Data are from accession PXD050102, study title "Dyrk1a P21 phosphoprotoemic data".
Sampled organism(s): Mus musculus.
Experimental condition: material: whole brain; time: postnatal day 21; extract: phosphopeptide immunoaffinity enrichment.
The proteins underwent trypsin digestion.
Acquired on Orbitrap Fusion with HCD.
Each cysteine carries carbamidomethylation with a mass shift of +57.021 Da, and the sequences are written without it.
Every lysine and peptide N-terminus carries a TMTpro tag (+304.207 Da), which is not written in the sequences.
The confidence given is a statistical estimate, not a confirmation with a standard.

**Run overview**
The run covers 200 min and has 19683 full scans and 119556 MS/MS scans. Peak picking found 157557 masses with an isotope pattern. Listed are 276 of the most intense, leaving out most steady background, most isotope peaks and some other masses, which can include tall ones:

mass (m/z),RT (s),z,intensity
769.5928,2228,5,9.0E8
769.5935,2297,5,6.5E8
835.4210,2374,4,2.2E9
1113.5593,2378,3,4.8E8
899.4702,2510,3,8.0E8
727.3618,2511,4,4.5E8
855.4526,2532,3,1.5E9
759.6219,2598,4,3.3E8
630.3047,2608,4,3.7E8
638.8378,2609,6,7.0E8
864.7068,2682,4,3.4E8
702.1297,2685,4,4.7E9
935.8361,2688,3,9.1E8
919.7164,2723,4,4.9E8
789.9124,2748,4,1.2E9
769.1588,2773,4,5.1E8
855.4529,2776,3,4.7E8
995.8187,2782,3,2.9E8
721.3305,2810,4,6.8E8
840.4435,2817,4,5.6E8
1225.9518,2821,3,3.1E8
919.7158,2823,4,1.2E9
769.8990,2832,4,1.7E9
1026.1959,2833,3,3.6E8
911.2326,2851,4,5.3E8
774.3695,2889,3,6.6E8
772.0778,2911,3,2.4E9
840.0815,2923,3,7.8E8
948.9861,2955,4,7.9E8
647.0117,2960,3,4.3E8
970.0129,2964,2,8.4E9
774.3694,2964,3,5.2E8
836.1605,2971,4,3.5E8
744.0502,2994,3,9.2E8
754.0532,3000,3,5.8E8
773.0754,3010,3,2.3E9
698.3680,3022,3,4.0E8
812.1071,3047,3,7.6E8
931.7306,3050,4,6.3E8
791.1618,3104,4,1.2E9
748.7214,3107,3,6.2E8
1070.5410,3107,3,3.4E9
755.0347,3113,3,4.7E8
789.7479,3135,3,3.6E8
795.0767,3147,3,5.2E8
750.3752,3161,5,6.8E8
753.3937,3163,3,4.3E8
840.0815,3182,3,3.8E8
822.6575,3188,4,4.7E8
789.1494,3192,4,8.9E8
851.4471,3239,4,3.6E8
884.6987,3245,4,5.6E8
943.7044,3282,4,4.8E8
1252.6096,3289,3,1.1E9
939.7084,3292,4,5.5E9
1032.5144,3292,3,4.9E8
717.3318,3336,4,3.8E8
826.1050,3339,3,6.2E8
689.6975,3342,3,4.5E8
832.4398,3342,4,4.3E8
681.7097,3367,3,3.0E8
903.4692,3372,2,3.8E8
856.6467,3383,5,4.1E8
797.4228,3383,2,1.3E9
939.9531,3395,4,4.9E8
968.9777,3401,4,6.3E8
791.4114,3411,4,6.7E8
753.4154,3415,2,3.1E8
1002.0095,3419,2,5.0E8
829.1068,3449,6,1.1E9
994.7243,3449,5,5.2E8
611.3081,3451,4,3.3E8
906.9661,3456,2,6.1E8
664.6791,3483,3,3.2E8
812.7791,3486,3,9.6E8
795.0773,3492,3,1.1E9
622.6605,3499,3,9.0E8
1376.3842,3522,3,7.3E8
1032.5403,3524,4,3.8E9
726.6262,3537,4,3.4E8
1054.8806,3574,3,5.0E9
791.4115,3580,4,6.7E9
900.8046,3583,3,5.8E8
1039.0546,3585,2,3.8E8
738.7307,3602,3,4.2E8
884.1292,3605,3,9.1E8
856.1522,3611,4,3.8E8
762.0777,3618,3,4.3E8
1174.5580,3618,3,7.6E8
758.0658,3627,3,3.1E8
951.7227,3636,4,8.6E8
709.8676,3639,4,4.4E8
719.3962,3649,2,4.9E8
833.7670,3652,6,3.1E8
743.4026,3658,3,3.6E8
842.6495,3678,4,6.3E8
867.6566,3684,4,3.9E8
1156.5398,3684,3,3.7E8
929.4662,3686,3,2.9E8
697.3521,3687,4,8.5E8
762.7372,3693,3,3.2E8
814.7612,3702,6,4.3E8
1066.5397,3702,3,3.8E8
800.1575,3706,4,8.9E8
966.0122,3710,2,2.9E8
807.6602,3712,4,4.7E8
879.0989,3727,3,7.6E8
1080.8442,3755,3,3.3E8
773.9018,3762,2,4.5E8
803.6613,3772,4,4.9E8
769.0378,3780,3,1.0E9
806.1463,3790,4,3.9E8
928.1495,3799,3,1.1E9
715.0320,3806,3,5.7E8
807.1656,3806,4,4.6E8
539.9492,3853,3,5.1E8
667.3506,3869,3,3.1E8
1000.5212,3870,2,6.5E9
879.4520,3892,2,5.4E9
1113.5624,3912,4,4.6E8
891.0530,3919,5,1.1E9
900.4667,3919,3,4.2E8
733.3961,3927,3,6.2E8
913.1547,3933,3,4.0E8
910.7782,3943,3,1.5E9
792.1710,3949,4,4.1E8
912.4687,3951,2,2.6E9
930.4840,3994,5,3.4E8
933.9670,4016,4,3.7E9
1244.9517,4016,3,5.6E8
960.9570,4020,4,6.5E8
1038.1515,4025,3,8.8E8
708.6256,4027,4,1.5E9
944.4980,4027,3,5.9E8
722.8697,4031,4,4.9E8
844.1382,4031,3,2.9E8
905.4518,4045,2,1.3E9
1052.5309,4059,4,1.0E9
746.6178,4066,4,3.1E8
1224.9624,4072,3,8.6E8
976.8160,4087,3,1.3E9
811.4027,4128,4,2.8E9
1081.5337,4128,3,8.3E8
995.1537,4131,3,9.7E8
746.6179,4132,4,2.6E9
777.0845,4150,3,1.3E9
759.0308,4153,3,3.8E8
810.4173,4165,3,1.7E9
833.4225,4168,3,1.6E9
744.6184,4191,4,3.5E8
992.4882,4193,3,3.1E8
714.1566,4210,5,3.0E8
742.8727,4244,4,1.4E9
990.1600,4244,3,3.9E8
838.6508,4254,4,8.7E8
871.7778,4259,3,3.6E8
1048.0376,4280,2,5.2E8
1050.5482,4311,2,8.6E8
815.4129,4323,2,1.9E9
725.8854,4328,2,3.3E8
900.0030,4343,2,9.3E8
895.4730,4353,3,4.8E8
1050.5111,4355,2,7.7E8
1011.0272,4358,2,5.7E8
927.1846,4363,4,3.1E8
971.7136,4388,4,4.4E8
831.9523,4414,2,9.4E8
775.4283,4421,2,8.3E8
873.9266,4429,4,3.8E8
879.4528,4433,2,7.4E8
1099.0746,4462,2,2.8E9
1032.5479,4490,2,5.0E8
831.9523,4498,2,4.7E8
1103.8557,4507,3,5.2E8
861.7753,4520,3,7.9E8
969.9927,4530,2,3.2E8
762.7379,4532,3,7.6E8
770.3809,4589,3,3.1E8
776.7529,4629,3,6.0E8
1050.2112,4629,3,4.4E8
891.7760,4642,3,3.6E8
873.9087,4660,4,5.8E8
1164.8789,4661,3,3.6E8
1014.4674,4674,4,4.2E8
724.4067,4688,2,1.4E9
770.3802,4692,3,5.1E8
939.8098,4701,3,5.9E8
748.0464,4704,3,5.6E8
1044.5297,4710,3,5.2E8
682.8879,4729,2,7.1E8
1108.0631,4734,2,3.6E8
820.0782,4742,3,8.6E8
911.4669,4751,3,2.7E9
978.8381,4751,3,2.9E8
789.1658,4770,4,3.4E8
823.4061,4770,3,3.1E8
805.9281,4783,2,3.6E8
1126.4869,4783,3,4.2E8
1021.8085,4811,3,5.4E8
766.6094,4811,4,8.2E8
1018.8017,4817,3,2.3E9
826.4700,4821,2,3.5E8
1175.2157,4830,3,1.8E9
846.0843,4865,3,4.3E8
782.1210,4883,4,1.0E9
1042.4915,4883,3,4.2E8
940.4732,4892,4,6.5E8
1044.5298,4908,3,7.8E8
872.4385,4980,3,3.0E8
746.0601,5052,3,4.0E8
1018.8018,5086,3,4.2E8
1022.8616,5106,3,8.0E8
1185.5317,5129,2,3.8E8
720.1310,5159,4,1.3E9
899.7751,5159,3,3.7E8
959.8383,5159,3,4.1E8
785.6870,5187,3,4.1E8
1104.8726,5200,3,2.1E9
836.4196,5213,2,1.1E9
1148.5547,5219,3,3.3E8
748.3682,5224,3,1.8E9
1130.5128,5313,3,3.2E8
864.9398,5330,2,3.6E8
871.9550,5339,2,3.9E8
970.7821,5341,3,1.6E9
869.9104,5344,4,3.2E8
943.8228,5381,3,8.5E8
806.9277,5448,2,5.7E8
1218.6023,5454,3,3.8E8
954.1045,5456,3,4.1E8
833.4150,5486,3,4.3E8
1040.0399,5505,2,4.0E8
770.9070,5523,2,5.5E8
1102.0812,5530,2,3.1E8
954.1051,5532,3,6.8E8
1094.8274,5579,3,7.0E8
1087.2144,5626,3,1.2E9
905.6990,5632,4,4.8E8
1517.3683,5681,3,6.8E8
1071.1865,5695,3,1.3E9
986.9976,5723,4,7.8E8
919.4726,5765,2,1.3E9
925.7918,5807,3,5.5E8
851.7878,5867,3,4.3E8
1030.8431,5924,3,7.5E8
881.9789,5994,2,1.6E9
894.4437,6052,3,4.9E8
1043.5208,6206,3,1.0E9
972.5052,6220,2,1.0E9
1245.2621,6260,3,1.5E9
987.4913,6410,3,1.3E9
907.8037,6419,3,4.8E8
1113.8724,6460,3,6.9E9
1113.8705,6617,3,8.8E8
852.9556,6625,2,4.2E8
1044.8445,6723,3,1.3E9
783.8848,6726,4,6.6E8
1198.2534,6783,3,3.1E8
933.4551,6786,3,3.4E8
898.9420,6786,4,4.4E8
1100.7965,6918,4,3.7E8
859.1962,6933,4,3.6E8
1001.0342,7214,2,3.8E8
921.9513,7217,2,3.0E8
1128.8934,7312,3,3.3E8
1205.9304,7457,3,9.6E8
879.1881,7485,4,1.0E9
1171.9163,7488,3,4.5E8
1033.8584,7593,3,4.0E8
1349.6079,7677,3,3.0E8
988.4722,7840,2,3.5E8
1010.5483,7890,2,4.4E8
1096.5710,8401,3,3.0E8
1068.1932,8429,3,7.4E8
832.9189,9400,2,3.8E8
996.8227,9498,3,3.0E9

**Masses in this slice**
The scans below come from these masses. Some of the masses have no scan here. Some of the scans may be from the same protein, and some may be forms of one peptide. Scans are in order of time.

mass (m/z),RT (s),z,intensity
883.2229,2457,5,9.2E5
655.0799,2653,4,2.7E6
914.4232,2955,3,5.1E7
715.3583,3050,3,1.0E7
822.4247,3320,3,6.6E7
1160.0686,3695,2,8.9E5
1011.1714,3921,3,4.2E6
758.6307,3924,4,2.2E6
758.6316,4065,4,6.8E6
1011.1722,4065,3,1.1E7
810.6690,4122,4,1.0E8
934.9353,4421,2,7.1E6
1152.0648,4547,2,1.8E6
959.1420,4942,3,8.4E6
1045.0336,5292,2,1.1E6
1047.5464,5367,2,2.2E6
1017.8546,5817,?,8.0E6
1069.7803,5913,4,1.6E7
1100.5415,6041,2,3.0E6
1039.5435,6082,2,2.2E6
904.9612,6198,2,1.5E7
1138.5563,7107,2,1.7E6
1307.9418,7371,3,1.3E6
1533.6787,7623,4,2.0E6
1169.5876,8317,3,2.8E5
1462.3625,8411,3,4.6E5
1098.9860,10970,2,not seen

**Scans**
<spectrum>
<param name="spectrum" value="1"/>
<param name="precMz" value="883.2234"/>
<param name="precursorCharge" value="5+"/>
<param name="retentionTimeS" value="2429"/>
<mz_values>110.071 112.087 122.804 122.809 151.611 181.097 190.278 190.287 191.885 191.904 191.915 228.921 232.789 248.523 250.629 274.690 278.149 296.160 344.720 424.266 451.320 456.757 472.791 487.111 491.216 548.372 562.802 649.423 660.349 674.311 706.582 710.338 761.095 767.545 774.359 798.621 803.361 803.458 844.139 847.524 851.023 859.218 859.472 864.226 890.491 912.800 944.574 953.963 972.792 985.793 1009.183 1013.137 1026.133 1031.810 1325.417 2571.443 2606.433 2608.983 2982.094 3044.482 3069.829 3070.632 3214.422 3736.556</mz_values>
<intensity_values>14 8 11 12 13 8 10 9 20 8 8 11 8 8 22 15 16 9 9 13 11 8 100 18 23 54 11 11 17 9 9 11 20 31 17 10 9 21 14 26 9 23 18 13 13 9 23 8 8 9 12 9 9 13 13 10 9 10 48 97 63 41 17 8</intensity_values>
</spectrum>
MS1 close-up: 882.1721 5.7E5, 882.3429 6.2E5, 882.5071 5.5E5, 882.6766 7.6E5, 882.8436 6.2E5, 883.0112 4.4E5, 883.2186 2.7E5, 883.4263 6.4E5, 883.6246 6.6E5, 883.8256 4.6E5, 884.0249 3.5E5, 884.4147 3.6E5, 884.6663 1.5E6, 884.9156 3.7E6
Possible sequences:
1. ALQADSPHSSSGM(+15.99)SEVHSPGEHSGQSQGPPT(+79.97)PPTTPK | 45%
2. ALQADSPHSSSGM(+15.99)SEVHS(+79.97)PGEHSGQSQGPPTPPTTPK | 20%
What each peak is (best match): immonium H 110.07; y2^2+ 274.69; PPT-H2O internal 278.15; PPT internal 296.16; y5^2+ 424.27; y1 451.32; y6^2+ 472.79; y2 548.37; b8^2+ 562.80; y3 649.42; y9^2+ 660.35; b18^3+ 710.34; b5 803.46; y5 847.52; b6 890.49; y6 944.57; b28^3+ 1031.81

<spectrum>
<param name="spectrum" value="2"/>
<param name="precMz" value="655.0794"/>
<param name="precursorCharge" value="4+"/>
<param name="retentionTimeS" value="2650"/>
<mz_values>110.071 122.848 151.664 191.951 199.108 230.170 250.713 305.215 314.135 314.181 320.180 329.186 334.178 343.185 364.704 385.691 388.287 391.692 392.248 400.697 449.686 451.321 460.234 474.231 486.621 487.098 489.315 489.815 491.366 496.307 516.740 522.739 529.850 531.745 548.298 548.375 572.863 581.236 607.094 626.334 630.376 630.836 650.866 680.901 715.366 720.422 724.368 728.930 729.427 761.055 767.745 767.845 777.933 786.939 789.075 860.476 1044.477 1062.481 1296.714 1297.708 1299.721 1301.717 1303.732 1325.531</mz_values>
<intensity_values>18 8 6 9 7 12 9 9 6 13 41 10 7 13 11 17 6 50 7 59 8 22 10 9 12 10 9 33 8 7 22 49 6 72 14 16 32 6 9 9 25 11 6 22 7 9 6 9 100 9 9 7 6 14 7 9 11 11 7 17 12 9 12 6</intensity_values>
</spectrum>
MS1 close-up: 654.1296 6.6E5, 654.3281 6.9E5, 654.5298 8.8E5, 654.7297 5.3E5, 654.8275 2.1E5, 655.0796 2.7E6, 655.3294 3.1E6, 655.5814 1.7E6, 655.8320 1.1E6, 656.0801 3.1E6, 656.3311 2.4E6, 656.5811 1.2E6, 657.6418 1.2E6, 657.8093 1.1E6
Possible sequences:
1. SS(+79.97)SHDFDPTDSSSKK | 50%
2. SSS(+79.97)HDFDPTDSSSKK | 45%
What each peak is (best match): immonium H 110.07; PT internal 199.11; tag ion 305.22; DPT internal 314.14; b4-H3PO4^2+ 343.19; b1 392.25; b5-H3PO4^2+ 400.70; b5^2+ 449.69; y1 451.32; b6-H3PO4^2+ 474.23; y8^3+ 486.62; b7-H3PO4^2+ 531.75; b3-H3PO4 548.30; y5^2+ 572.86; y6^2+ 630.38; y7^2+ 680.90; y8-H2O^2+ 720.42; y8^2+ 729.43; y9-H2O^2+ 777.93; y9^2+ 786.94; y10^2+ 860.48; b7-H3PO4 1062.48

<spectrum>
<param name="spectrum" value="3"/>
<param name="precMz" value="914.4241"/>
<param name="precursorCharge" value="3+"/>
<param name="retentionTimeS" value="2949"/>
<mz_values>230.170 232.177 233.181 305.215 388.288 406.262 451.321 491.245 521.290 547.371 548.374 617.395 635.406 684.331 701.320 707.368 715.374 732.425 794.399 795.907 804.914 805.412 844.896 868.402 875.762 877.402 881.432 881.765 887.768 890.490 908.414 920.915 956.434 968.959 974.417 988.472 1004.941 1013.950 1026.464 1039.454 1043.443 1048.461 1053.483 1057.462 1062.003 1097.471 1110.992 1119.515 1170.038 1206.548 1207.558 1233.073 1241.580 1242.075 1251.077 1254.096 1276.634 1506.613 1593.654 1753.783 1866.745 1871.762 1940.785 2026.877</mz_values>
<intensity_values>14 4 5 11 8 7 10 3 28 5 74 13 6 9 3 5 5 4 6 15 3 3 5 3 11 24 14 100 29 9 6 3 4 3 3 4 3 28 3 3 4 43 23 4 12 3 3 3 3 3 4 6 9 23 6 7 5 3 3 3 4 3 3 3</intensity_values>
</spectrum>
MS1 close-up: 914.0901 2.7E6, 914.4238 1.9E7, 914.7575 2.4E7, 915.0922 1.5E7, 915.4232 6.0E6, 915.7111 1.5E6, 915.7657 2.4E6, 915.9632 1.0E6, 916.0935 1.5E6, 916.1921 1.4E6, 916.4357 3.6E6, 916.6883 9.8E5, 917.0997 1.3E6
Possible sequences:
1. TDWSSGDASRPSSDSADS(+79.97)PK | 99%
What each peak is: tag ion 305.22; b1 406.26; y1 451.32; b2 521.29; y2 548.37; y3-H3PO4 617.40; b10^2+ 684.33; b3 707.37; y3 715.37; y4-H3PO4 732.43; b4 794.40; y13-H3PO4^2+ 795.91; y13^2+ 844.90; b14-H2O^2+ 868.40; b14^2+ 877.40; b5 881.43; prec-H3PO4^3+ 881.77; y6-H3PO4 890.49; prec-H2O^3+ 908.41; b15^2+ 920.92; b16^2+ 956.43; y17-H3PO4^2+ 968.96; y6 988.47; b17-H2O^2+ 1004.94; b17^2+ 1013.95; b18-H3PO4^2+ 1048.46; b7 1053.48; y18-H3PO4^2+ 1062.00; y18^2+ 1110.99; y19-H3PO4^2+ 1119.52; y10-H3PO4 1276.63; b14 1753.78; b17 2026.88

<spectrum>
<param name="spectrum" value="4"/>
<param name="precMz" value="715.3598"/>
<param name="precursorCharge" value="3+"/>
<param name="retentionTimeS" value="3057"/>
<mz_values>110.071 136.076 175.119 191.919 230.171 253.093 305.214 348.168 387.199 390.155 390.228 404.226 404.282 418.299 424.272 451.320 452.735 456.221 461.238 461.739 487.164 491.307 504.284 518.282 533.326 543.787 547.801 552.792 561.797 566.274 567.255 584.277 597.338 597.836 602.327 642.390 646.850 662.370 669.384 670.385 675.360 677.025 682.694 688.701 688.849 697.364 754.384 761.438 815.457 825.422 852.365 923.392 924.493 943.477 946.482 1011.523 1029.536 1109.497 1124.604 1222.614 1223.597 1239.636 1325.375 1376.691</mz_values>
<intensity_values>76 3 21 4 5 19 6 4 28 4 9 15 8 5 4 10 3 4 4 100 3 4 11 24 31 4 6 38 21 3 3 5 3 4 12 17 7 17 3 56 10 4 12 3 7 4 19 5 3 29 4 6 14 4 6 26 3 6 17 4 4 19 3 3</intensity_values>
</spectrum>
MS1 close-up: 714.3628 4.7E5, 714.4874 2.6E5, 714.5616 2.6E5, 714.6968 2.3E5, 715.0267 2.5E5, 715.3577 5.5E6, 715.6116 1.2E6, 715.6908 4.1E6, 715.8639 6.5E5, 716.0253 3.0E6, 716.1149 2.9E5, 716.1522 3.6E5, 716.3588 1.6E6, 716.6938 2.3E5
Possible sequences:
1. VEHHDLSVAGLQS(+79.97)PDR | 99%
What each peak is: immonium H 110.07; y1 175.12; HD internal 253.09; tag ion 305.21; y3 387.20; HHD internal 390.16; b4^2+ 404.23; b1 404.28; b5-H2O^2+ 452.74; y4-H3PO4 456.22; b5^2+ 461.74; b6^2+ 518.28; b2 533.33; b7-H2O^2+ 552.79; b7^2+ 561.80; y5-H3PO4 584.28; b8-H2O^2+ 602.33; a3 642.39; b9^2+ 646.85; b3 670.39; b10^2+ 675.36; prec-H3PO4^3+ 682.69; y13-H3PO4^2+ 688.85; y6-H3PO4 697.36; y7-H3PO4 754.38; y8-H3PO4 825.42; y7 852.37; y8 923.39; y9-H3PO4 924.49; y10-H3PO4 1011.52; y10 1109.50; y11-H3PO4 1124.60; y12-H3PO4 1239.64; y13-H3PO4 1376.69

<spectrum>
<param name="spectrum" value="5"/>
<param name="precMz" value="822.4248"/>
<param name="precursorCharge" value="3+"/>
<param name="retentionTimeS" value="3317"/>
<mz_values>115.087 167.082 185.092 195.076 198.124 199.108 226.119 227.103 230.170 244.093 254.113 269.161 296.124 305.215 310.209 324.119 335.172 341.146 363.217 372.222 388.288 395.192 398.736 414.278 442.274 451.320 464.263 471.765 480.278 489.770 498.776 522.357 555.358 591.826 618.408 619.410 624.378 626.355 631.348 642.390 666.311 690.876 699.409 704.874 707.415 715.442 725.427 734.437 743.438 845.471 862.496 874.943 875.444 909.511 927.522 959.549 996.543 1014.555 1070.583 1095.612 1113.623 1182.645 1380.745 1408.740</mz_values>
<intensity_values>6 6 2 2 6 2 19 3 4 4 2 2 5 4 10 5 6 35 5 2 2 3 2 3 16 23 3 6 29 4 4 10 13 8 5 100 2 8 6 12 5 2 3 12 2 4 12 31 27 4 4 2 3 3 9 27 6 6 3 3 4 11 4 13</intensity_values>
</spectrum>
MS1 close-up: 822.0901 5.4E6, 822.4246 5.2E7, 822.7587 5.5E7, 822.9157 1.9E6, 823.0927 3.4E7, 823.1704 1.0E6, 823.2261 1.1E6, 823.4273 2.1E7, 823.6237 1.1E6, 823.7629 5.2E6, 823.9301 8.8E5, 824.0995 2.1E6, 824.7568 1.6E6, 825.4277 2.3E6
Possible sequences:
1. HLSTPSSVS(+79.97)PEPQDPAK | 98%
What each peak is: PS-H2O internal 167.08; PS internal 185.09; PQ-CO internal 198.12; TP internal 199.11; PQ internal 226.12; PE internal 227.10; QD internal 244.09; tag ion 305.22; y3^2+ 310.21; PQD internal 341.15; b4-H2O^2+ 363.22; b4^2+ 372.22; a1 414.28; b1 442.27; y1 451.32; b6^2+ 464.26; y6-NH3^2+ 471.77; y6^2+ 480.28; b7-H2O^2+ 498.78; y2 522.36; b2 555.36; b9-H3PO4^2+ 591.83; y3 619.41; b3-H2O 624.38; b3 642.39; b11-H3PO4^2+ 704.87; a4 715.44; b4-H2O 725.43; y4 734.44; b4 743.44; y5-NH3 845.47; y5 862.50; b14-H3PO4^2+ 874.94; b14-H3PO4^2+ 13C 875.44; b6-H2O 909.51; b6 927.52; y6 959.55; b7-H2O 996.54; b7 1014.56; y7-H2O 1070.58; b8-H2O 1095.61; b8 1113.62; b9-H3PO4 1182.65; b11-H3PO4 1408.74

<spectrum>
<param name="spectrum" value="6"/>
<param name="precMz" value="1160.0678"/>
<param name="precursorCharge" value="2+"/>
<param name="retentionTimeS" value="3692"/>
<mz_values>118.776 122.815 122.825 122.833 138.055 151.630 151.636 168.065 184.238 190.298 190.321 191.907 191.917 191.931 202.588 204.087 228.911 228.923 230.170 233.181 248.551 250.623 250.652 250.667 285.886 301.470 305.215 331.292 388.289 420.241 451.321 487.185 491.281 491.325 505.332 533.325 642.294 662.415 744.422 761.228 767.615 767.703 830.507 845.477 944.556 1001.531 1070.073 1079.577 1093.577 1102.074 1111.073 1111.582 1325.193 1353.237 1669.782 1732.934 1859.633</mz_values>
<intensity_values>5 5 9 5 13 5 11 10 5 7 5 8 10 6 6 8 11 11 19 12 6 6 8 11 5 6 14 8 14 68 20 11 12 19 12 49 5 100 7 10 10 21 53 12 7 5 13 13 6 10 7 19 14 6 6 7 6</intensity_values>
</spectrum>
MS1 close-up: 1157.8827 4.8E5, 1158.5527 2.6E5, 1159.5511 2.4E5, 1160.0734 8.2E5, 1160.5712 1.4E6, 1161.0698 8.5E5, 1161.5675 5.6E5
Possible sequences:
1. DIPNTS(+79.97)SM(+15.99)ENPAPNK | 55%
2. DIPNTSS(+79.97)M(+15.99)ENPAPNK | 40%
3. DIPNT(+79.97)SSM(+15.99)ENPAPNK | 5%
What each peak is (best match): tag ion 305.22; b1 420.24; y1 451.32; a2 505.33; b2 533.33; y3 662.42; b4 744.42; y5 830.51; b5 845.48; y6 944.56; b7-H3PO4 1001.53; prec-H3PO4^2+ 1111.07

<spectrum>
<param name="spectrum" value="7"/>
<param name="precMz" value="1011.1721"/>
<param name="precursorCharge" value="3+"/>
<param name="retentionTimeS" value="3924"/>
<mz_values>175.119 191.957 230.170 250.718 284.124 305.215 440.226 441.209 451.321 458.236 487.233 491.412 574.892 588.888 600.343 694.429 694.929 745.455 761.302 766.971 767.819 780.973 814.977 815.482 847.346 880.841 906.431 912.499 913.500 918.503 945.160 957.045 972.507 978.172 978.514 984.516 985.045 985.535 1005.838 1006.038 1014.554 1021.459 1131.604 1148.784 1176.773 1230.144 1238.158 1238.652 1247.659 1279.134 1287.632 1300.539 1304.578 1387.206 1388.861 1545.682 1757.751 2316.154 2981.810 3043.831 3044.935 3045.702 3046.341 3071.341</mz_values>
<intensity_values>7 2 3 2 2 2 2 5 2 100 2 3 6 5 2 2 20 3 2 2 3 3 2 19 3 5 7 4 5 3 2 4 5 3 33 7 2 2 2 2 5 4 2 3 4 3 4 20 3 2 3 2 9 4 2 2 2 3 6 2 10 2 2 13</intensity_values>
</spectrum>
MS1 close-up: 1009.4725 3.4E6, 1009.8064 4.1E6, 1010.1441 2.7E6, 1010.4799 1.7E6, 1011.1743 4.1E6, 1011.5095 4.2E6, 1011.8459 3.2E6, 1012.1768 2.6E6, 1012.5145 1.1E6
Possible sequences:
1. RKPSVPDTAS(+79.97)PADDSFVDPGER | 99%
What each peak is: y1 175.12; PAD internal 284.12; tag ion 305.22; y4-H2O 440.23; y4-NH3 441.21; y4 458.24; b5^2+ 588.89; b7^2+ 694.93; b8^2+ 745.46; b9^2+ 780.97; b10-H3PO4^2+ 815.48; y8 906.43; b13-H3PO4^2+ 957.05; prec-H3PO4^3+ 978.51; b13^2+ 1006.04; b14-H3PO4^2+ 1014.55; y9 1021.46; b16-H3PO4^2+ 1131.60; a5 1148.78; b5 1176.77; b18-H3PO4^2+ 1238.65; b18-NH3^2+ 1279.13; b18^2+ 1287.63; y12 1304.58; b7 1388.86; y15-H3PO4 1545.68; y17-H3PO4 1757.75

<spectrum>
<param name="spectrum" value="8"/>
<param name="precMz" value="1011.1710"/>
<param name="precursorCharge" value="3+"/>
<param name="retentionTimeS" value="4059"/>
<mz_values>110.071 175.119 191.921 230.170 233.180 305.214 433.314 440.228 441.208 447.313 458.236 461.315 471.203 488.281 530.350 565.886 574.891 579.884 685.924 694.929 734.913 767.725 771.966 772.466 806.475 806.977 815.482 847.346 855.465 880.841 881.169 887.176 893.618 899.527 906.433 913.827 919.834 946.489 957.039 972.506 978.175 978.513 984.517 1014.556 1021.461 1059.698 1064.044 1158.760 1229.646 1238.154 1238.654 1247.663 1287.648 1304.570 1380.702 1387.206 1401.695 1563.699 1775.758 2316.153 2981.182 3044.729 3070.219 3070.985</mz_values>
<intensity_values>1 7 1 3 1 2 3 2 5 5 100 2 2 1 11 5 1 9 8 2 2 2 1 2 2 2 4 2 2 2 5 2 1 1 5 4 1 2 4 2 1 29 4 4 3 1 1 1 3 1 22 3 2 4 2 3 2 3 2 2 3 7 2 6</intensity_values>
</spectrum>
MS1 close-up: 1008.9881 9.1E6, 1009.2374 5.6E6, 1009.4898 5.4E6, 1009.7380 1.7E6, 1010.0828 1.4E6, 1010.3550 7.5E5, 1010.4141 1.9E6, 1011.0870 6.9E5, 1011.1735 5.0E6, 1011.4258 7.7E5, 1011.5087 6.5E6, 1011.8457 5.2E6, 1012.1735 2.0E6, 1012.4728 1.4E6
The same precursor as scan 7, but 2 min later. A modification may sit on another residue here, which would move the fragments between the two sites. Recurring here: that scan's b18^2+, y1, y4, y8, y9 and y12.
Possible sequences:
1. RKPS(+79.97)VPDTASPADDSFVDPGER | 99%
What each peak is: y1 175.12; tag ion 305.21; y4-H2O 440.23; y4-NH3 441.21; b2^2+ 447.31; y4 458.24; b1 461.32; b4-H3PO4^2+ 530.35; b5-H3PO4^2+ 579.88; b7-H3PO4^2+ 685.92; b7^2+ 734.91; b9-H3PO4^2+ 771.97; b9-H3PO4^2+ 13C 772.47; b10-H3PO4^2+ 815.48; b10-H2O^2+ 855.47; b2 893.62; b12-H3PO4^2+ 899.53; y8 906.43; b13-H3PO4^2+ 957.04; prec-H3PO4^3+ 978.51; b14-H3PO4^2+ 1014.56; y9 1021.46; b4-H3PO4 1059.70; b5-H3PO4 1158.76; b18-H3PO4^2+ 1238.65; b18^2+ 1287.65; y12 1304.57; y15 1563.70; y17 1775.76

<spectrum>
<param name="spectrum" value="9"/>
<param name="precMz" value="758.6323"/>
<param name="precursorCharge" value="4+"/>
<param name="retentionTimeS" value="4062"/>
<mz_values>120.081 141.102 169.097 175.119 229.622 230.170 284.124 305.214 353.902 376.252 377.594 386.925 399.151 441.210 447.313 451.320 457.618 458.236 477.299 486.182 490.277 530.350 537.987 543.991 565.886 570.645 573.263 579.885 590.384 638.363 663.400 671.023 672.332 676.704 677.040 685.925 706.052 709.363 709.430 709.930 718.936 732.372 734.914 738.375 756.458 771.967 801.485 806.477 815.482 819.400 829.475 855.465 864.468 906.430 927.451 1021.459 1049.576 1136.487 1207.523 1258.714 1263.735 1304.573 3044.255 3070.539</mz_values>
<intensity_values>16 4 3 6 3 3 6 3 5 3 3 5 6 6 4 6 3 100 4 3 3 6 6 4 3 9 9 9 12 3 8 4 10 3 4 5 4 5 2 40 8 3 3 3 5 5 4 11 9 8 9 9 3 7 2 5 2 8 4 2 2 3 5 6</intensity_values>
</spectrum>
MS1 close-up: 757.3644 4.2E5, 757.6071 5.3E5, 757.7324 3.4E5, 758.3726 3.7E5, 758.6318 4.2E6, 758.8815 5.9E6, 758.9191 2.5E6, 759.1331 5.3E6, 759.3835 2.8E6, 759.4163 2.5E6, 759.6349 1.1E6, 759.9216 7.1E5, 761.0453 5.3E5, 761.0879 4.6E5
The same neutral mass as scan 7, in a different charge state, but 2 min later. A modification may sit on another residue here, which would move the fragments between the two sites. Recurring here: that scan's y1, y4, y8, y9 and y12.
Possible sequences:
1. RKPS(+79.97)VPDTASPADDSFVDPGER | 99%
What each peak is: immonium F 120.08; PA-CO internal 141.10; PA internal 169.10; y1 175.12; y4^2+ 229.62; PAD internal 284.12; tag ion 305.21; PADD internal 399.15; y4-NH3 441.21; b2^2+ 447.31; y4 458.24; PADDS internal 486.18; b7^3+ 490.28; b4-H3PO4^2+ 530.35; y5 573.26; b5-H3PO4^2+ 579.89; b13^3+ 671.02; y6 672.33; b7-H3PO4^2+ 685.93; b14^3+ 709.36; b7^2+ 734.91; b15^3+ 738.38; b9-H3PO4^2+ 771.97; b10-H3PO4^2+ 815.48; y7 819.40; b10-H2O^2+ 855.47; b10^2+ 864.47; y8 906.43; y9 1021.46; y10 1136.49; y11 1207.52; y12 1304.57

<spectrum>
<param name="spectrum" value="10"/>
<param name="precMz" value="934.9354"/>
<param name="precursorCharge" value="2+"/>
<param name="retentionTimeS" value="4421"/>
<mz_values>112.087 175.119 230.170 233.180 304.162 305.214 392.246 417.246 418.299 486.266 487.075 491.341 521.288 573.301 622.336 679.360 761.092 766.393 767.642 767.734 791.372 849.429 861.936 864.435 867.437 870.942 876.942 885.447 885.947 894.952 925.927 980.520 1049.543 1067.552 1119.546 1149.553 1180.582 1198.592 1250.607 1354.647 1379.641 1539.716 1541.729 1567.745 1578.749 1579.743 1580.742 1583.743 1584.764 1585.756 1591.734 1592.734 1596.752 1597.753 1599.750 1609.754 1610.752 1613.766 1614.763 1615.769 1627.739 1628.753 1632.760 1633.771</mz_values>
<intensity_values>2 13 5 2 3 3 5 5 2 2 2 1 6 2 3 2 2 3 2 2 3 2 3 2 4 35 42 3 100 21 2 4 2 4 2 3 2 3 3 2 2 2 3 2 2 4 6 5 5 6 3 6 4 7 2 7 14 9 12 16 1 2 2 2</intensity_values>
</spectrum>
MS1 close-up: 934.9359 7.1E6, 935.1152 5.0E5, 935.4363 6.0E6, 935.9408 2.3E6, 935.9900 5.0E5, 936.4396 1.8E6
Possible sequences:
1. SETGSTISMSS(+79.97)LER | 90%
2. SETGSTISMS(+79.97)SLER | 10%
What each peak is (best match): immonium R-NH3 112.09; y1 175.12; y2 304.16; tag ion 305.21; b1 392.25; y3 417.25; y4-H3PO4 486.27; b2 521.29; y5-H3PO4 573.30; b3 622.34; b4 679.36; b5 766.39; y7-H3PO4 791.37; b6-H2O 849.43; b6 867.44; prec-H3PO4^2+ 885.95; prec-H2O^2+ 925.93; b7 980.52; b8-H2O 1049.54; b8 1067.55; y11-H3PO4 1149.55; b9-H2O 1180.58; b9 1198.59; y12-H3PO4 1250.61; b11-H3PO4 1354.65; y13-H3PO4 1379.64

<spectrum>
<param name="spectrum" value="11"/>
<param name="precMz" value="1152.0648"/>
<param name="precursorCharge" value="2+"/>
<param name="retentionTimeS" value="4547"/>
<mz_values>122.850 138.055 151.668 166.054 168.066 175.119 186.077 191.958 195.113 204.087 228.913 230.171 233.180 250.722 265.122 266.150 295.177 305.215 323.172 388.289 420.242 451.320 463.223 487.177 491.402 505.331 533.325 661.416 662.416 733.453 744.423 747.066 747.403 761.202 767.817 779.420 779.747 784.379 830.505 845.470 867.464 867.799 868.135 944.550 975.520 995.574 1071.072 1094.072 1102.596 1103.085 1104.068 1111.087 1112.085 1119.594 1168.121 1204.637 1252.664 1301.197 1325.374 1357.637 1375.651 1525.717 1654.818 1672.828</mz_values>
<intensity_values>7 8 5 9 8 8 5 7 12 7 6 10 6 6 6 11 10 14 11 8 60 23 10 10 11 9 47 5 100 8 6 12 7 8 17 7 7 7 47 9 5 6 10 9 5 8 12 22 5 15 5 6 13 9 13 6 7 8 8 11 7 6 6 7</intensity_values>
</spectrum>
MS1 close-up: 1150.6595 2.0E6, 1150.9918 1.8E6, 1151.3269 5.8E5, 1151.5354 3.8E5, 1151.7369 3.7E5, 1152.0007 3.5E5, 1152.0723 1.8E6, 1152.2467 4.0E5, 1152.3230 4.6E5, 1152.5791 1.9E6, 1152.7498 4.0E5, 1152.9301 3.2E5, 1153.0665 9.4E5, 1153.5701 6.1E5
Possible sequences:
1. DIPNTS(+79.97)SMENPAPNK | 60%
2. DIPNTSS(+79.97)MENPAPNK | 35%
What each peak is (best match): PAP internal 266.15; tag ion 305.22; b1 420.24; y1 451.32; a2 505.33; b2 533.33; y3 662.42; y4 733.45; b4 744.42; y5 830.51; b5 845.47; y6 944.55; prec-H3PO4^2+ 1103.09; y8 1204.64; b10-H3PO4 1375.65; y13-H3PO4 1672.83

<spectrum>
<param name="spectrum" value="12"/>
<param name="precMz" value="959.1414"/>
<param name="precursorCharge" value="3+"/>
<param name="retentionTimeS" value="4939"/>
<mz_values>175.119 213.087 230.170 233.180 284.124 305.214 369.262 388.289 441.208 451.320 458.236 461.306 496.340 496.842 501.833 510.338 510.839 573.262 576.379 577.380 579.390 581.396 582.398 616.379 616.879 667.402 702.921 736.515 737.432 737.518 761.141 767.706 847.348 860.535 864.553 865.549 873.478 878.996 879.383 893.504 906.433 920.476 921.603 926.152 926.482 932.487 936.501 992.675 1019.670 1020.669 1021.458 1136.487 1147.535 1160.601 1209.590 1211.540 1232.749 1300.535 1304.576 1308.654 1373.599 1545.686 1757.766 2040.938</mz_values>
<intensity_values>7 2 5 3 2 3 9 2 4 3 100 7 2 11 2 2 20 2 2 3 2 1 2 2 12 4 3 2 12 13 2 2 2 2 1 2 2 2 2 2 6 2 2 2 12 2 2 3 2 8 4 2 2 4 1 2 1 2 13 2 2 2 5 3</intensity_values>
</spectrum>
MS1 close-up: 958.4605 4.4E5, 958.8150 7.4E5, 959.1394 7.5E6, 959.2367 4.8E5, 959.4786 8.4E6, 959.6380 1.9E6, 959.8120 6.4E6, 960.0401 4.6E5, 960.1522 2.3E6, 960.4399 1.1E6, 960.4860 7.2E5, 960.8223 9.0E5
Compared with scan 8, this peptide measures about 156.09 Da lighter. Recurring here: that scan's y1, y4, y8, y9 and y12. Shifted by that mass, divided by the ion's charge: that scan's b2 to 737.52 (b1 here), b2^2+ to 369.26 (b1^2+ here), b18^2+ to 1209.59 (b17^2+ here).
Possible sequences:
1. KPSVPDTAS(+79.97)PADDSFVDPGER | 99%
What each peak is: y1 175.12; PD internal 213.09; PAD internal 284.12; tag ion 305.21; b1^2+ 369.26; y4-NH3 441.21; y4 458.24; b3^2+ 461.31; b4-H2O^2+ 501.83; b4^2+ 510.84; y5 573.26; b6^2+ 616.88; b7^2+ 667.40; b8^2+ 702.92; b9-H3PO4^2+ 737.43; b1 737.52; b12-H3PO4^2+ 879.00; y17-H3PO4^2+ 879.38; y8 906.43; b3 921.60; prec-H3PO4^3+ 926.48; b13-H3PO4^2+ 936.50; a4 992.68; b4 1020.67; y9 1021.46; y10 1136.49; b17-H3PO4^2+ 1160.60; b17^2+ 1209.59; b6 1232.75; y12 1304.58; y13-H3PO4 1373.60; y15-H3PO4 1545.69; y17-H3PO4 1757.77

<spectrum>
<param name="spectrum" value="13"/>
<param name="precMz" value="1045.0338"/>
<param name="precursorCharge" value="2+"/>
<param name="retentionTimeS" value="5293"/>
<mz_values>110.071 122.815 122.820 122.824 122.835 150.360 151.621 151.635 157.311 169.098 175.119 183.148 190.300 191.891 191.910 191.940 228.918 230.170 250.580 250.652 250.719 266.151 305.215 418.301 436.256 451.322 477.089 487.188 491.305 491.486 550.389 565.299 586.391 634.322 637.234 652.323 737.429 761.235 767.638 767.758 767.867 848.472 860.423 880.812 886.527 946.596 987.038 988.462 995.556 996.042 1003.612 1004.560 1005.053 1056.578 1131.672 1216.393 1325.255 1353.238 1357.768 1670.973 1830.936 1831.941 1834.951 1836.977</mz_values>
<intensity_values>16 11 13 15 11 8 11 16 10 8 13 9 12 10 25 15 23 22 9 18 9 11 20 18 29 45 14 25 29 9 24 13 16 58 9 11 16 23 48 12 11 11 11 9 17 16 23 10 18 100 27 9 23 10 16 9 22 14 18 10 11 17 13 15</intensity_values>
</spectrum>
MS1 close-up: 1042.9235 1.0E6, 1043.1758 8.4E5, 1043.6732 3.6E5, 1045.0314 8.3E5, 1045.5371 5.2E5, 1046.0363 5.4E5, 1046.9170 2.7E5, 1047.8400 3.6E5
Possible sequences:
1. MES(+79.97)PEGAGPGEIVK | 99%
What each peak is: tag ion 305.22; b1 436.26; y1 451.32; y2 550.39; b2 565.30; b3-H3PO4 634.32; b5-H3PO4 860.42; y6 946.60; prec-H3PO4^2+ 996.04; y7 1003.61; y9 1131.67; y11 1357.77

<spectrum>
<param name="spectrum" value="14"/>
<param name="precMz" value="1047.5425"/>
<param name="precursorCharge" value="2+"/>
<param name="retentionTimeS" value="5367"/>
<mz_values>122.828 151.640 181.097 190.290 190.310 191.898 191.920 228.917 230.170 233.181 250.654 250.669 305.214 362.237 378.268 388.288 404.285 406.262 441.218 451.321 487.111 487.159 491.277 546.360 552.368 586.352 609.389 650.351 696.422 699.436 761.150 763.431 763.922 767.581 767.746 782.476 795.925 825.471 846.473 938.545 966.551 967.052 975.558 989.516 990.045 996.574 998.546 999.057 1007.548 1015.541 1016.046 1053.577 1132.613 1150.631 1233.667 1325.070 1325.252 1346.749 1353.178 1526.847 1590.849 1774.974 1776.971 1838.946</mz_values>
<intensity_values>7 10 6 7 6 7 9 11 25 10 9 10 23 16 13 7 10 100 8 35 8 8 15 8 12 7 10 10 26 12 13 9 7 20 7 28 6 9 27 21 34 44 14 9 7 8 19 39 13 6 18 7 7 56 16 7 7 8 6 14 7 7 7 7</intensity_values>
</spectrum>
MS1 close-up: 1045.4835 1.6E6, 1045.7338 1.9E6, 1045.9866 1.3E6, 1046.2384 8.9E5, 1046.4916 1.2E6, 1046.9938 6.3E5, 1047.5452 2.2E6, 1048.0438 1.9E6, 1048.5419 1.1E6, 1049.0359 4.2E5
Possible sequences:
1. TPM(+15.99)IT(+79.97)PDLESGTK | 99%
What each peak is: tag ion 305.21; a1 378.27; b1 406.26; y1 451.32; y2 552.37; b3-CH4SO 586.35; y3 609.39; b3 650.35; y4 696.42; b4-CH4SO 699.44; b4 763.43; y12-H3PO4^2+ 795.93; y5 825.47; b5-H3PO4 846.47; y6 938.55; prec-H3PO4^2+ 998.55; prec-CH4SO^2+ 1015.54; y7 1053.58; y8-H2O 1132.61; y8 1150.63; y9-H3PO4 1233.67; y10-H3PO4 1346.75; y12-H3PO4 1590.85

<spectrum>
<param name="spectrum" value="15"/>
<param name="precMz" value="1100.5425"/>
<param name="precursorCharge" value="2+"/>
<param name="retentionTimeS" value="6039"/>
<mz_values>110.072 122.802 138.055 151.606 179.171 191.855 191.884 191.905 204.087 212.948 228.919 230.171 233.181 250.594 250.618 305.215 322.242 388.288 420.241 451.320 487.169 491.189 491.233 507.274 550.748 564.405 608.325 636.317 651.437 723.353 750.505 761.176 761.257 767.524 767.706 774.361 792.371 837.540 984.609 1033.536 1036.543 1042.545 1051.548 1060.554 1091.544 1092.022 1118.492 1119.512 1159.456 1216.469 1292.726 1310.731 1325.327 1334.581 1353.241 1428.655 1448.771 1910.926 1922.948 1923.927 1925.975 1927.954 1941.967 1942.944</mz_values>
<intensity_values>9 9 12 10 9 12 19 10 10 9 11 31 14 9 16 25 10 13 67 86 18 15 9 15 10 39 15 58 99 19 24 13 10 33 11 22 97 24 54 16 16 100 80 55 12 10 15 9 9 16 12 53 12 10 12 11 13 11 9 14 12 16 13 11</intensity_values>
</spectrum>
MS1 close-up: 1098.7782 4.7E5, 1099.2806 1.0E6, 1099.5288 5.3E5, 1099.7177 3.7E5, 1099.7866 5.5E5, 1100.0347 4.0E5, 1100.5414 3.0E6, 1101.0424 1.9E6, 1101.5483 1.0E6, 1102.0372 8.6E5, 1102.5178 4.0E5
Possible sequences:
1. DSESS(+79.97)PNDFSVSLK | 99%
What each peak is: tag ion 305.22; b1 420.24; y1 451.32; b2 507.27; y2 564.41; a3 608.33; b3 636.32; y3 651.44; b4 723.35; y4 750.51; b5-H3PO4 792.37; y5 837.54; y6 984.61; prec-H3PO4^2+ 1051.55; prec-NH3^2+ 1092.02; b8-H3PO4 1118.49; b8 1216.47; y9-H2O 1292.73; y9 1310.73

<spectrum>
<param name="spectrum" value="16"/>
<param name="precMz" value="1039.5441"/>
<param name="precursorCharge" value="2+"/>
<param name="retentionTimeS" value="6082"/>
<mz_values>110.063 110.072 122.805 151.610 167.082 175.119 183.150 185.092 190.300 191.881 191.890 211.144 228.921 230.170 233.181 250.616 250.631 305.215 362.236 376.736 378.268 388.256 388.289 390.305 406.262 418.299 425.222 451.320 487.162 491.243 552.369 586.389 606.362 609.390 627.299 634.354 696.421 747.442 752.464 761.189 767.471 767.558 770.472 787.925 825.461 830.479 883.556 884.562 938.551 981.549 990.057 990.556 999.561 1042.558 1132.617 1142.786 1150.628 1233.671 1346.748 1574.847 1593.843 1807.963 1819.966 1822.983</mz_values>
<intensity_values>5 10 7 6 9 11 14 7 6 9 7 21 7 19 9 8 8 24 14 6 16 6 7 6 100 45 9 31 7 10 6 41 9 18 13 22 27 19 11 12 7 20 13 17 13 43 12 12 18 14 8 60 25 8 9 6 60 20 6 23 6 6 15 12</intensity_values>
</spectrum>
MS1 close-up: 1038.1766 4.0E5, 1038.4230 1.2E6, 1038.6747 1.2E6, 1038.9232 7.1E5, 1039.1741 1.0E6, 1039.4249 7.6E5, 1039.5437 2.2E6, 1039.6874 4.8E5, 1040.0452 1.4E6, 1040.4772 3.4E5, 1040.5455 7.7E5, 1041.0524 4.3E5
Against scan 14, this peptide measures about 16.00 Da lighter. Recurring here: that scan's b1, y1, y2, y3, y4, y5, y6 and y8. Shifted by that mass: that scan's b3 to 634.35, b4 to 747.44.
Possible sequences:
1. TPMIT(+79.97)PDLESGTK | 99%
What each peak is: tag ion 305.22; a1 378.27; b1 406.26; y1 451.32; y2 552.37; a3 606.36; y3 609.39; b3 634.35; y4 696.42; b4 747.44; y12-H3PO4^2+ 787.93; y5 825.46; b5-H3PO4 830.48; y6 938.55; prec-H3PO4^2+ 990.56; b7-H3PO4 1042.56; y8-H2O 1132.62; y8 1150.63; y9-H3PO4 1233.67; y10-H3PO4 1346.75; y12-H3PO4 1574.85

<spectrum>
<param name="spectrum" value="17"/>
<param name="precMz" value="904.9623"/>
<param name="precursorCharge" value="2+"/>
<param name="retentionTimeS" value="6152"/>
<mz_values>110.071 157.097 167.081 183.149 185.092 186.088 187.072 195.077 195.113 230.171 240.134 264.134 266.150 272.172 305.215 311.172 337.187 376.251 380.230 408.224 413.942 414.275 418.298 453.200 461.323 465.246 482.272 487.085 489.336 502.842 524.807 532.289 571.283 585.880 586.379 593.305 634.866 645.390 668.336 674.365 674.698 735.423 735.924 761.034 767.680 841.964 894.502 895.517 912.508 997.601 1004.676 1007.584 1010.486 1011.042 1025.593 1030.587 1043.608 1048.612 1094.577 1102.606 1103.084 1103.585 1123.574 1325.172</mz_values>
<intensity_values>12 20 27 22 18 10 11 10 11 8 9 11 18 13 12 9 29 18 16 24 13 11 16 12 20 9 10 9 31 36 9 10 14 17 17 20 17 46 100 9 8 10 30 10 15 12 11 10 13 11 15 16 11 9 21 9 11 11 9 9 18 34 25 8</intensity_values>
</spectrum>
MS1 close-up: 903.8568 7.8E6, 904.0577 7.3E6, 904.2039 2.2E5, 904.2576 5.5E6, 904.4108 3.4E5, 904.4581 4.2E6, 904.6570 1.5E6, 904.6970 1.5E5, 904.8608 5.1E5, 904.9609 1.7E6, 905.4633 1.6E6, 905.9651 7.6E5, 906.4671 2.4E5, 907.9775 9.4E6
Possible sequences: unassigned

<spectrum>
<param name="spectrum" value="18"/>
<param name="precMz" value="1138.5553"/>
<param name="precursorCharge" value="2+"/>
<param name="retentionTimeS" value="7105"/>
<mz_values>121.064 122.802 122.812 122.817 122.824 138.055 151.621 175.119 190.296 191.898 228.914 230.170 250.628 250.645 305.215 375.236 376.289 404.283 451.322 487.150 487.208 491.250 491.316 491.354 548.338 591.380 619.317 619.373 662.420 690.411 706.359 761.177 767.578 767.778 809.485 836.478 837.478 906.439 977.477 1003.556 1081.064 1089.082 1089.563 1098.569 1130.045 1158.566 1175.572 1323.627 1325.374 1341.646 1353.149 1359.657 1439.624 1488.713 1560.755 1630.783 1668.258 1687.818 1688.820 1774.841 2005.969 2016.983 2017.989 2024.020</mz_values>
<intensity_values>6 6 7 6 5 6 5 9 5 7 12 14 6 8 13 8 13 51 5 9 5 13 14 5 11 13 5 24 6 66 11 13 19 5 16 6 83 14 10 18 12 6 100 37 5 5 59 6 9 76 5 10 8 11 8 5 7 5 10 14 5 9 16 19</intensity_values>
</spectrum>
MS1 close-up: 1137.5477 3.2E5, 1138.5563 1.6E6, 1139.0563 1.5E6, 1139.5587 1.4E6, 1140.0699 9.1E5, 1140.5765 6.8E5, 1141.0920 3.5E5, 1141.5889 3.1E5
Possible sequences:
1. VSGAAFPS(+79.97)PTAAEMAEISR | 99%
What each peak is: y1 175.12; tag ion 305.22; y3 375.24; a1 376.29; b1 404.28; b2 491.32; b3 548.34; a4 591.38; b4 619.37; a5 662.42; b5 690.41; y6 706.36; a6 809.49; b6 837.48; y8 906.44; y9 977.48; b8-H3PO4 1003.56; prec-H3PO4^2+ 1089.56; prec-NH3^2+ 1130.05; y11 1175.57; y13-H3PO4 1341.65; y13 1439.62; y14-H3PO4 1488.71; y16-H3PO4 1630.78; y17-H3PO4 1687.82; y17-H3PO4 13C 1688.82; y18-H3PO4 1774.84

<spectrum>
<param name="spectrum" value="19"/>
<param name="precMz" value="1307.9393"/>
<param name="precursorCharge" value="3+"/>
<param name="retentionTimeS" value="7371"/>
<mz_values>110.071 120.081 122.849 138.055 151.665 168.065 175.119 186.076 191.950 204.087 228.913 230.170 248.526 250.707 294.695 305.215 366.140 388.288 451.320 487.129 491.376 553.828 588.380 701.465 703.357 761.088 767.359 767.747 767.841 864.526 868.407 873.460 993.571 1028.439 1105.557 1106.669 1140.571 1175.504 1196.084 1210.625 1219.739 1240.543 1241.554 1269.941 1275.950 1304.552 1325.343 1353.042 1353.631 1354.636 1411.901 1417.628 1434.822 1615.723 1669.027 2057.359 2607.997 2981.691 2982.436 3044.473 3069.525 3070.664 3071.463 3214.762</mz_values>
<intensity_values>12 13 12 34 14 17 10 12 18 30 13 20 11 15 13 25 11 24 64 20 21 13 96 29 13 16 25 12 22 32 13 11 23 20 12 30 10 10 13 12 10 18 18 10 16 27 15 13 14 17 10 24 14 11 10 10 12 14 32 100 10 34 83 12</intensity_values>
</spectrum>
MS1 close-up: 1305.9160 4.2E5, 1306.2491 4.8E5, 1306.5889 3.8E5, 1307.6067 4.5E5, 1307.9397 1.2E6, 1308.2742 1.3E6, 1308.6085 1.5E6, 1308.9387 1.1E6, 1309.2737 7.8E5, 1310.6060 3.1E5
Possible sequences:
1. AM(+15.99)EDTCFEIQS(+79.97)PSCTDSQSQILEYIHK | 95%
What each peak is: immonium H 110.07; immonium F 120.08; y2^2+ 294.70; tag ion 305.22; y1 451.32; y6^2+ 553.83; y2 588.38; y3 701.47; b4-CH4SO 703.36; b4 767.36; y4 864.53; b5 868.41; y5 993.57; b6 1028.44; y16^2+ 1105.56; y6 1106.67; b7 1175.50; y7 1219.74; b8-CH4SO 1240.54; b8-CH4SO 13C 1241.55; b8 1304.55; b9-CH4SO 1353.63; b9-CH4SO 13C 1354.64; b9 1417.63; y9 1434.82

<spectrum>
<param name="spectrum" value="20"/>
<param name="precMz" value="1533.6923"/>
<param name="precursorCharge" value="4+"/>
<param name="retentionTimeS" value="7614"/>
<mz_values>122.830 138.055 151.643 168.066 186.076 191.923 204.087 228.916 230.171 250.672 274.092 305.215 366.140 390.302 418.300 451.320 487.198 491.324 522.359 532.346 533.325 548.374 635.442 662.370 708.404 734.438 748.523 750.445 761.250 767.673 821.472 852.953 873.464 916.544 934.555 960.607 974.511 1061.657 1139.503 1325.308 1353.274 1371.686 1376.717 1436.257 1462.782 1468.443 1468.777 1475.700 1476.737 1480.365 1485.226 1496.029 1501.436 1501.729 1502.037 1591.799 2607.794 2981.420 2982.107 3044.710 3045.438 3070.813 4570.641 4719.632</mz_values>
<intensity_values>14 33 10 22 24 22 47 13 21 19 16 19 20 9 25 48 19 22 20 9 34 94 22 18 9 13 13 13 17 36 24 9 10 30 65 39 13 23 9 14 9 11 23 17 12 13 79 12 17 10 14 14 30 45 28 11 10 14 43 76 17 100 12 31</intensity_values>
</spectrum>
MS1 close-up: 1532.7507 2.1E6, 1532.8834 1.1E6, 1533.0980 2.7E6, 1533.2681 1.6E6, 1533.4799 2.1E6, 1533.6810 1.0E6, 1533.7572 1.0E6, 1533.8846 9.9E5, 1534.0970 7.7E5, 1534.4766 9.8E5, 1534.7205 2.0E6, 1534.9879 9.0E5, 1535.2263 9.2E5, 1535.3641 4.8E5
Possible sequences: unknown

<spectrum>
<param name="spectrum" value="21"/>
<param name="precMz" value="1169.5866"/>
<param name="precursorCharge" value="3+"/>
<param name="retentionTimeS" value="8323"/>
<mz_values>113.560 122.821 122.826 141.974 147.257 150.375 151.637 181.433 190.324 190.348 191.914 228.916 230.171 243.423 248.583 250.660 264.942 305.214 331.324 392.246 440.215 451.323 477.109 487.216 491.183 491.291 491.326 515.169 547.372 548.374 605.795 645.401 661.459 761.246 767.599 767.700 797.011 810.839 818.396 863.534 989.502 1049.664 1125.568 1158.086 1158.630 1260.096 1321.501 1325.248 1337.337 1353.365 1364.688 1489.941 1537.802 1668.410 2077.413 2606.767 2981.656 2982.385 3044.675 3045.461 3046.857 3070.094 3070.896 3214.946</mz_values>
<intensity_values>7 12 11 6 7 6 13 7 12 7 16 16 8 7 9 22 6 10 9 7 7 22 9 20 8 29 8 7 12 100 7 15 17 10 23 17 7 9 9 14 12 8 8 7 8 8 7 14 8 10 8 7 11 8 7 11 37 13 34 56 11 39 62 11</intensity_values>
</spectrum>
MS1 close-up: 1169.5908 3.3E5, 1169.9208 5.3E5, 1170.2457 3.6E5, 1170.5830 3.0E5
Possible sequences:
1. SPRPSS(+79.97)VDS(+79.97)QDLPEVNVGDTVAMLPK | 45%
2. SPRPS(+79.97)SVDS(+79.97)QDLPEVNVGDTVAMLPK | 40%
What each peak is (best match): tag ion 305.21; b1 392.25; PEVN internal 440.22; y1 451.32; y2 548.37; b8^2+ 605.80; b3 645.40; y3 661.46; b11^2+ 810.84; b12-H3PO4^2+ 818.40; y5 863.53

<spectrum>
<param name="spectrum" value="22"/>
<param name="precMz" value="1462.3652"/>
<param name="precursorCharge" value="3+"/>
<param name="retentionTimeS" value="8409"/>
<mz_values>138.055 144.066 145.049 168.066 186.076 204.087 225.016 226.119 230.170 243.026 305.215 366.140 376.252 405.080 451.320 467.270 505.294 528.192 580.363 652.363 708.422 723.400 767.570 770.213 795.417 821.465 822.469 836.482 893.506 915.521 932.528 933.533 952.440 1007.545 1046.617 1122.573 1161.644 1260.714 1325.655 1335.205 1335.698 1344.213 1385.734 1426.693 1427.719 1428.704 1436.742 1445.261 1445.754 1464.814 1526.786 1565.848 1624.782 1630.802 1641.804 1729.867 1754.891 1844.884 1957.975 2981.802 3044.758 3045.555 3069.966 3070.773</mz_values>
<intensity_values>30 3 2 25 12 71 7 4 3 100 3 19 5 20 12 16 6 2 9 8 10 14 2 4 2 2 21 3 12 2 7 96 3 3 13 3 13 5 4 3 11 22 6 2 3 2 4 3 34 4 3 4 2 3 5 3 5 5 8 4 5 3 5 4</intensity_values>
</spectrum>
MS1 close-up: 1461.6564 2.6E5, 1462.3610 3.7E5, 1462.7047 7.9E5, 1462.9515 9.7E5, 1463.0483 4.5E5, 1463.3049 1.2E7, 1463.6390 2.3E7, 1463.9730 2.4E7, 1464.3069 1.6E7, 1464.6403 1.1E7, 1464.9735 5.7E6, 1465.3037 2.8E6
Possible sequences:
1. AEFAVANDTGFVDIPQQEK, glycosylated (about 1696 Da of glycan, composition uncertain), taking the precursor as the M+2 isotope peak | 90%
What each peak is: ox HexNAc fragment 138.06; ox HexNAc fragment 144.07; ox HexNAc-2H2O 168.07; ox HexNAc-H2O 186.08; ox HexNAc 204.09; PQ internal 226.12; tag ion 305.22; ox HexHexNAc 366.14; b1 376.25; y1 451.32; y5^2+ 467.27; b2 505.29; ox Hex2HexNAc 528.19; y2 580.36; b3 652.36; y3 708.42; b4 723.40; b5 822.47; y4 836.48; b6 893.51; y5-H2O 915.52; y5 933.53; b7 1007.55; y6 1046.62; b8 1122.57; y7 1161.64; y8 1260.71; Y0^2+ 1344.21; b11 1427.72; Y1^2+ 1445.75; y10 1464.81; b12 1526.79; y11 1565.85; b13-NH3 1624.78; b13 1641.80; b14 1754.89

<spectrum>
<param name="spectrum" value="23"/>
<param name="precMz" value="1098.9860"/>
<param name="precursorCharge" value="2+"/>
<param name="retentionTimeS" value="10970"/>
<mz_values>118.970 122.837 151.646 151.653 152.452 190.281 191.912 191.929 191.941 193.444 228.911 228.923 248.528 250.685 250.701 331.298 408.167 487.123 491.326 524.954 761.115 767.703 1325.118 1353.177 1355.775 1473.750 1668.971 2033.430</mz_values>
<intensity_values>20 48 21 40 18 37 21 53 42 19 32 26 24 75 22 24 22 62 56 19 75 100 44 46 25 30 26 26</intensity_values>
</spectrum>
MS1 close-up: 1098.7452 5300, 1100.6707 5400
Possible sequences: none found

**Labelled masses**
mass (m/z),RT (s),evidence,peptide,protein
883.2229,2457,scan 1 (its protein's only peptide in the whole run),ALQADSPHSSSGM(+15.99)SEVHSPGEHSGQSQGPPT(+79.97)PPTTPK (only a guess),"Sox9, if the peptide is right (rests on one peptide)"
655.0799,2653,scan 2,SS(+79.97)SHDFDPTDSSSKK (site uncertain),Arhgef12
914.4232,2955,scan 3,TDWSSGDASRPSSDSADS(+79.97)PK,Arhgef12
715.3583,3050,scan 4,VEHHDLSVAGLQS(+79.97)PDR,Arhgef12
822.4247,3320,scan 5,HLSTPSSVS(+79.97)PEPQDPAK,Arhgef12
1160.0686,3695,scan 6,DIPNTS(+79.97)SM(+15.99)ENPAPNK (site uncertain),Adgrb3
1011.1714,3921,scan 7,RKPSVPDTAS(+79.97)PADDSFVDPGER,Nck1
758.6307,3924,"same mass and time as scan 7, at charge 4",RKPSVPDTAS(+79.97)PADDSFVDPGER,Nck1
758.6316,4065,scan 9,RKPS(+79.97)VPDTASPADDSFVDPGER,Nck1
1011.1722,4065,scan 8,RKPS(+79.97)VPDTASPADDSFVDPGER,Nck1
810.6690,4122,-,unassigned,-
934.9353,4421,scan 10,SETGSTISMSS(+79.97)LER (site uncertain),Adgrb3
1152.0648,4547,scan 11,DIPNTS(+79.97)SMENPAPNK (site uncertain),Adgrb3
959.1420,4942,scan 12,KPSVPDTAS(+79.97)PADDSFVDPGER,Nck1
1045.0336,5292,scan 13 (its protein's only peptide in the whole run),MES(+79.97)PEGAGPGEIVK,Dbndd1 (rests on one peptide)
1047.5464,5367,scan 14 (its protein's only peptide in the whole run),TPM(+15.99)IT(+79.97)PDLESGTK,Plxna1 (rests on one peptide)
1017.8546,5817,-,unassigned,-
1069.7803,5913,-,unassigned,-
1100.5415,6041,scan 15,DSESS(+79.97)PNDFSVSLK,Nck1
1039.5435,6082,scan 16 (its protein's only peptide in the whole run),TPMIT(+79.97)PDLESGTK,Plxna1 (rests on one peptide)
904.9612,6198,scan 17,unassigned,-
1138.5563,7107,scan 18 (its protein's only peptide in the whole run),VSGAAFPS(+79.97)PTAAEMAEISR,Mff (rests on one peptide)
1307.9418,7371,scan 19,AM(+15.99)EDTCFEIQS(+79.97)PSCTDSQSQILEYIHK,Arhgef12
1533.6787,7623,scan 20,unassigned,-
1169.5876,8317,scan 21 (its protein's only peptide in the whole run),SPRPSS(+79.97)VDS(+79.97)QDLPEVNVGDTVAMLPK (site uncertain),Fam131a (rests on one peptide)
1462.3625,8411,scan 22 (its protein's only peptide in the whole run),"AEFAVANDTGFVDIPQQEK carrying about 1696 Da of N-glycan of unsettled composition, taking the precursor as the M+2 isotope peak",Ctsl (rests on one peptide)
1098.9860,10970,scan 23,unassigned,-

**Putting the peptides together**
- Scans 2, 3, 4, 5 and 19: 5 peptides of Rho guanine nucleotide exchange factor 12 (Arhgef12, Q8R4H2). These scans cover residues 39-53, 292-311, 629-645, 1164-1179 and 1482-1508 of its 1543 residues.
- Scans 6, 10 and 11: 2 peptides of Adhesion G protein-coupled receptor B3 (Adgrb3, Q80ZF8). These scans cover residues 1401-1414 and 1453-1467 of its 1522 residues.
- Scans 7, 8, 9, 12 and 15: 3 peptides of SH2/SH3 adapter protein Nck1 (Nck1, Q99M51). These scans cover residues 82-103 and 309-322 of its 377 residues.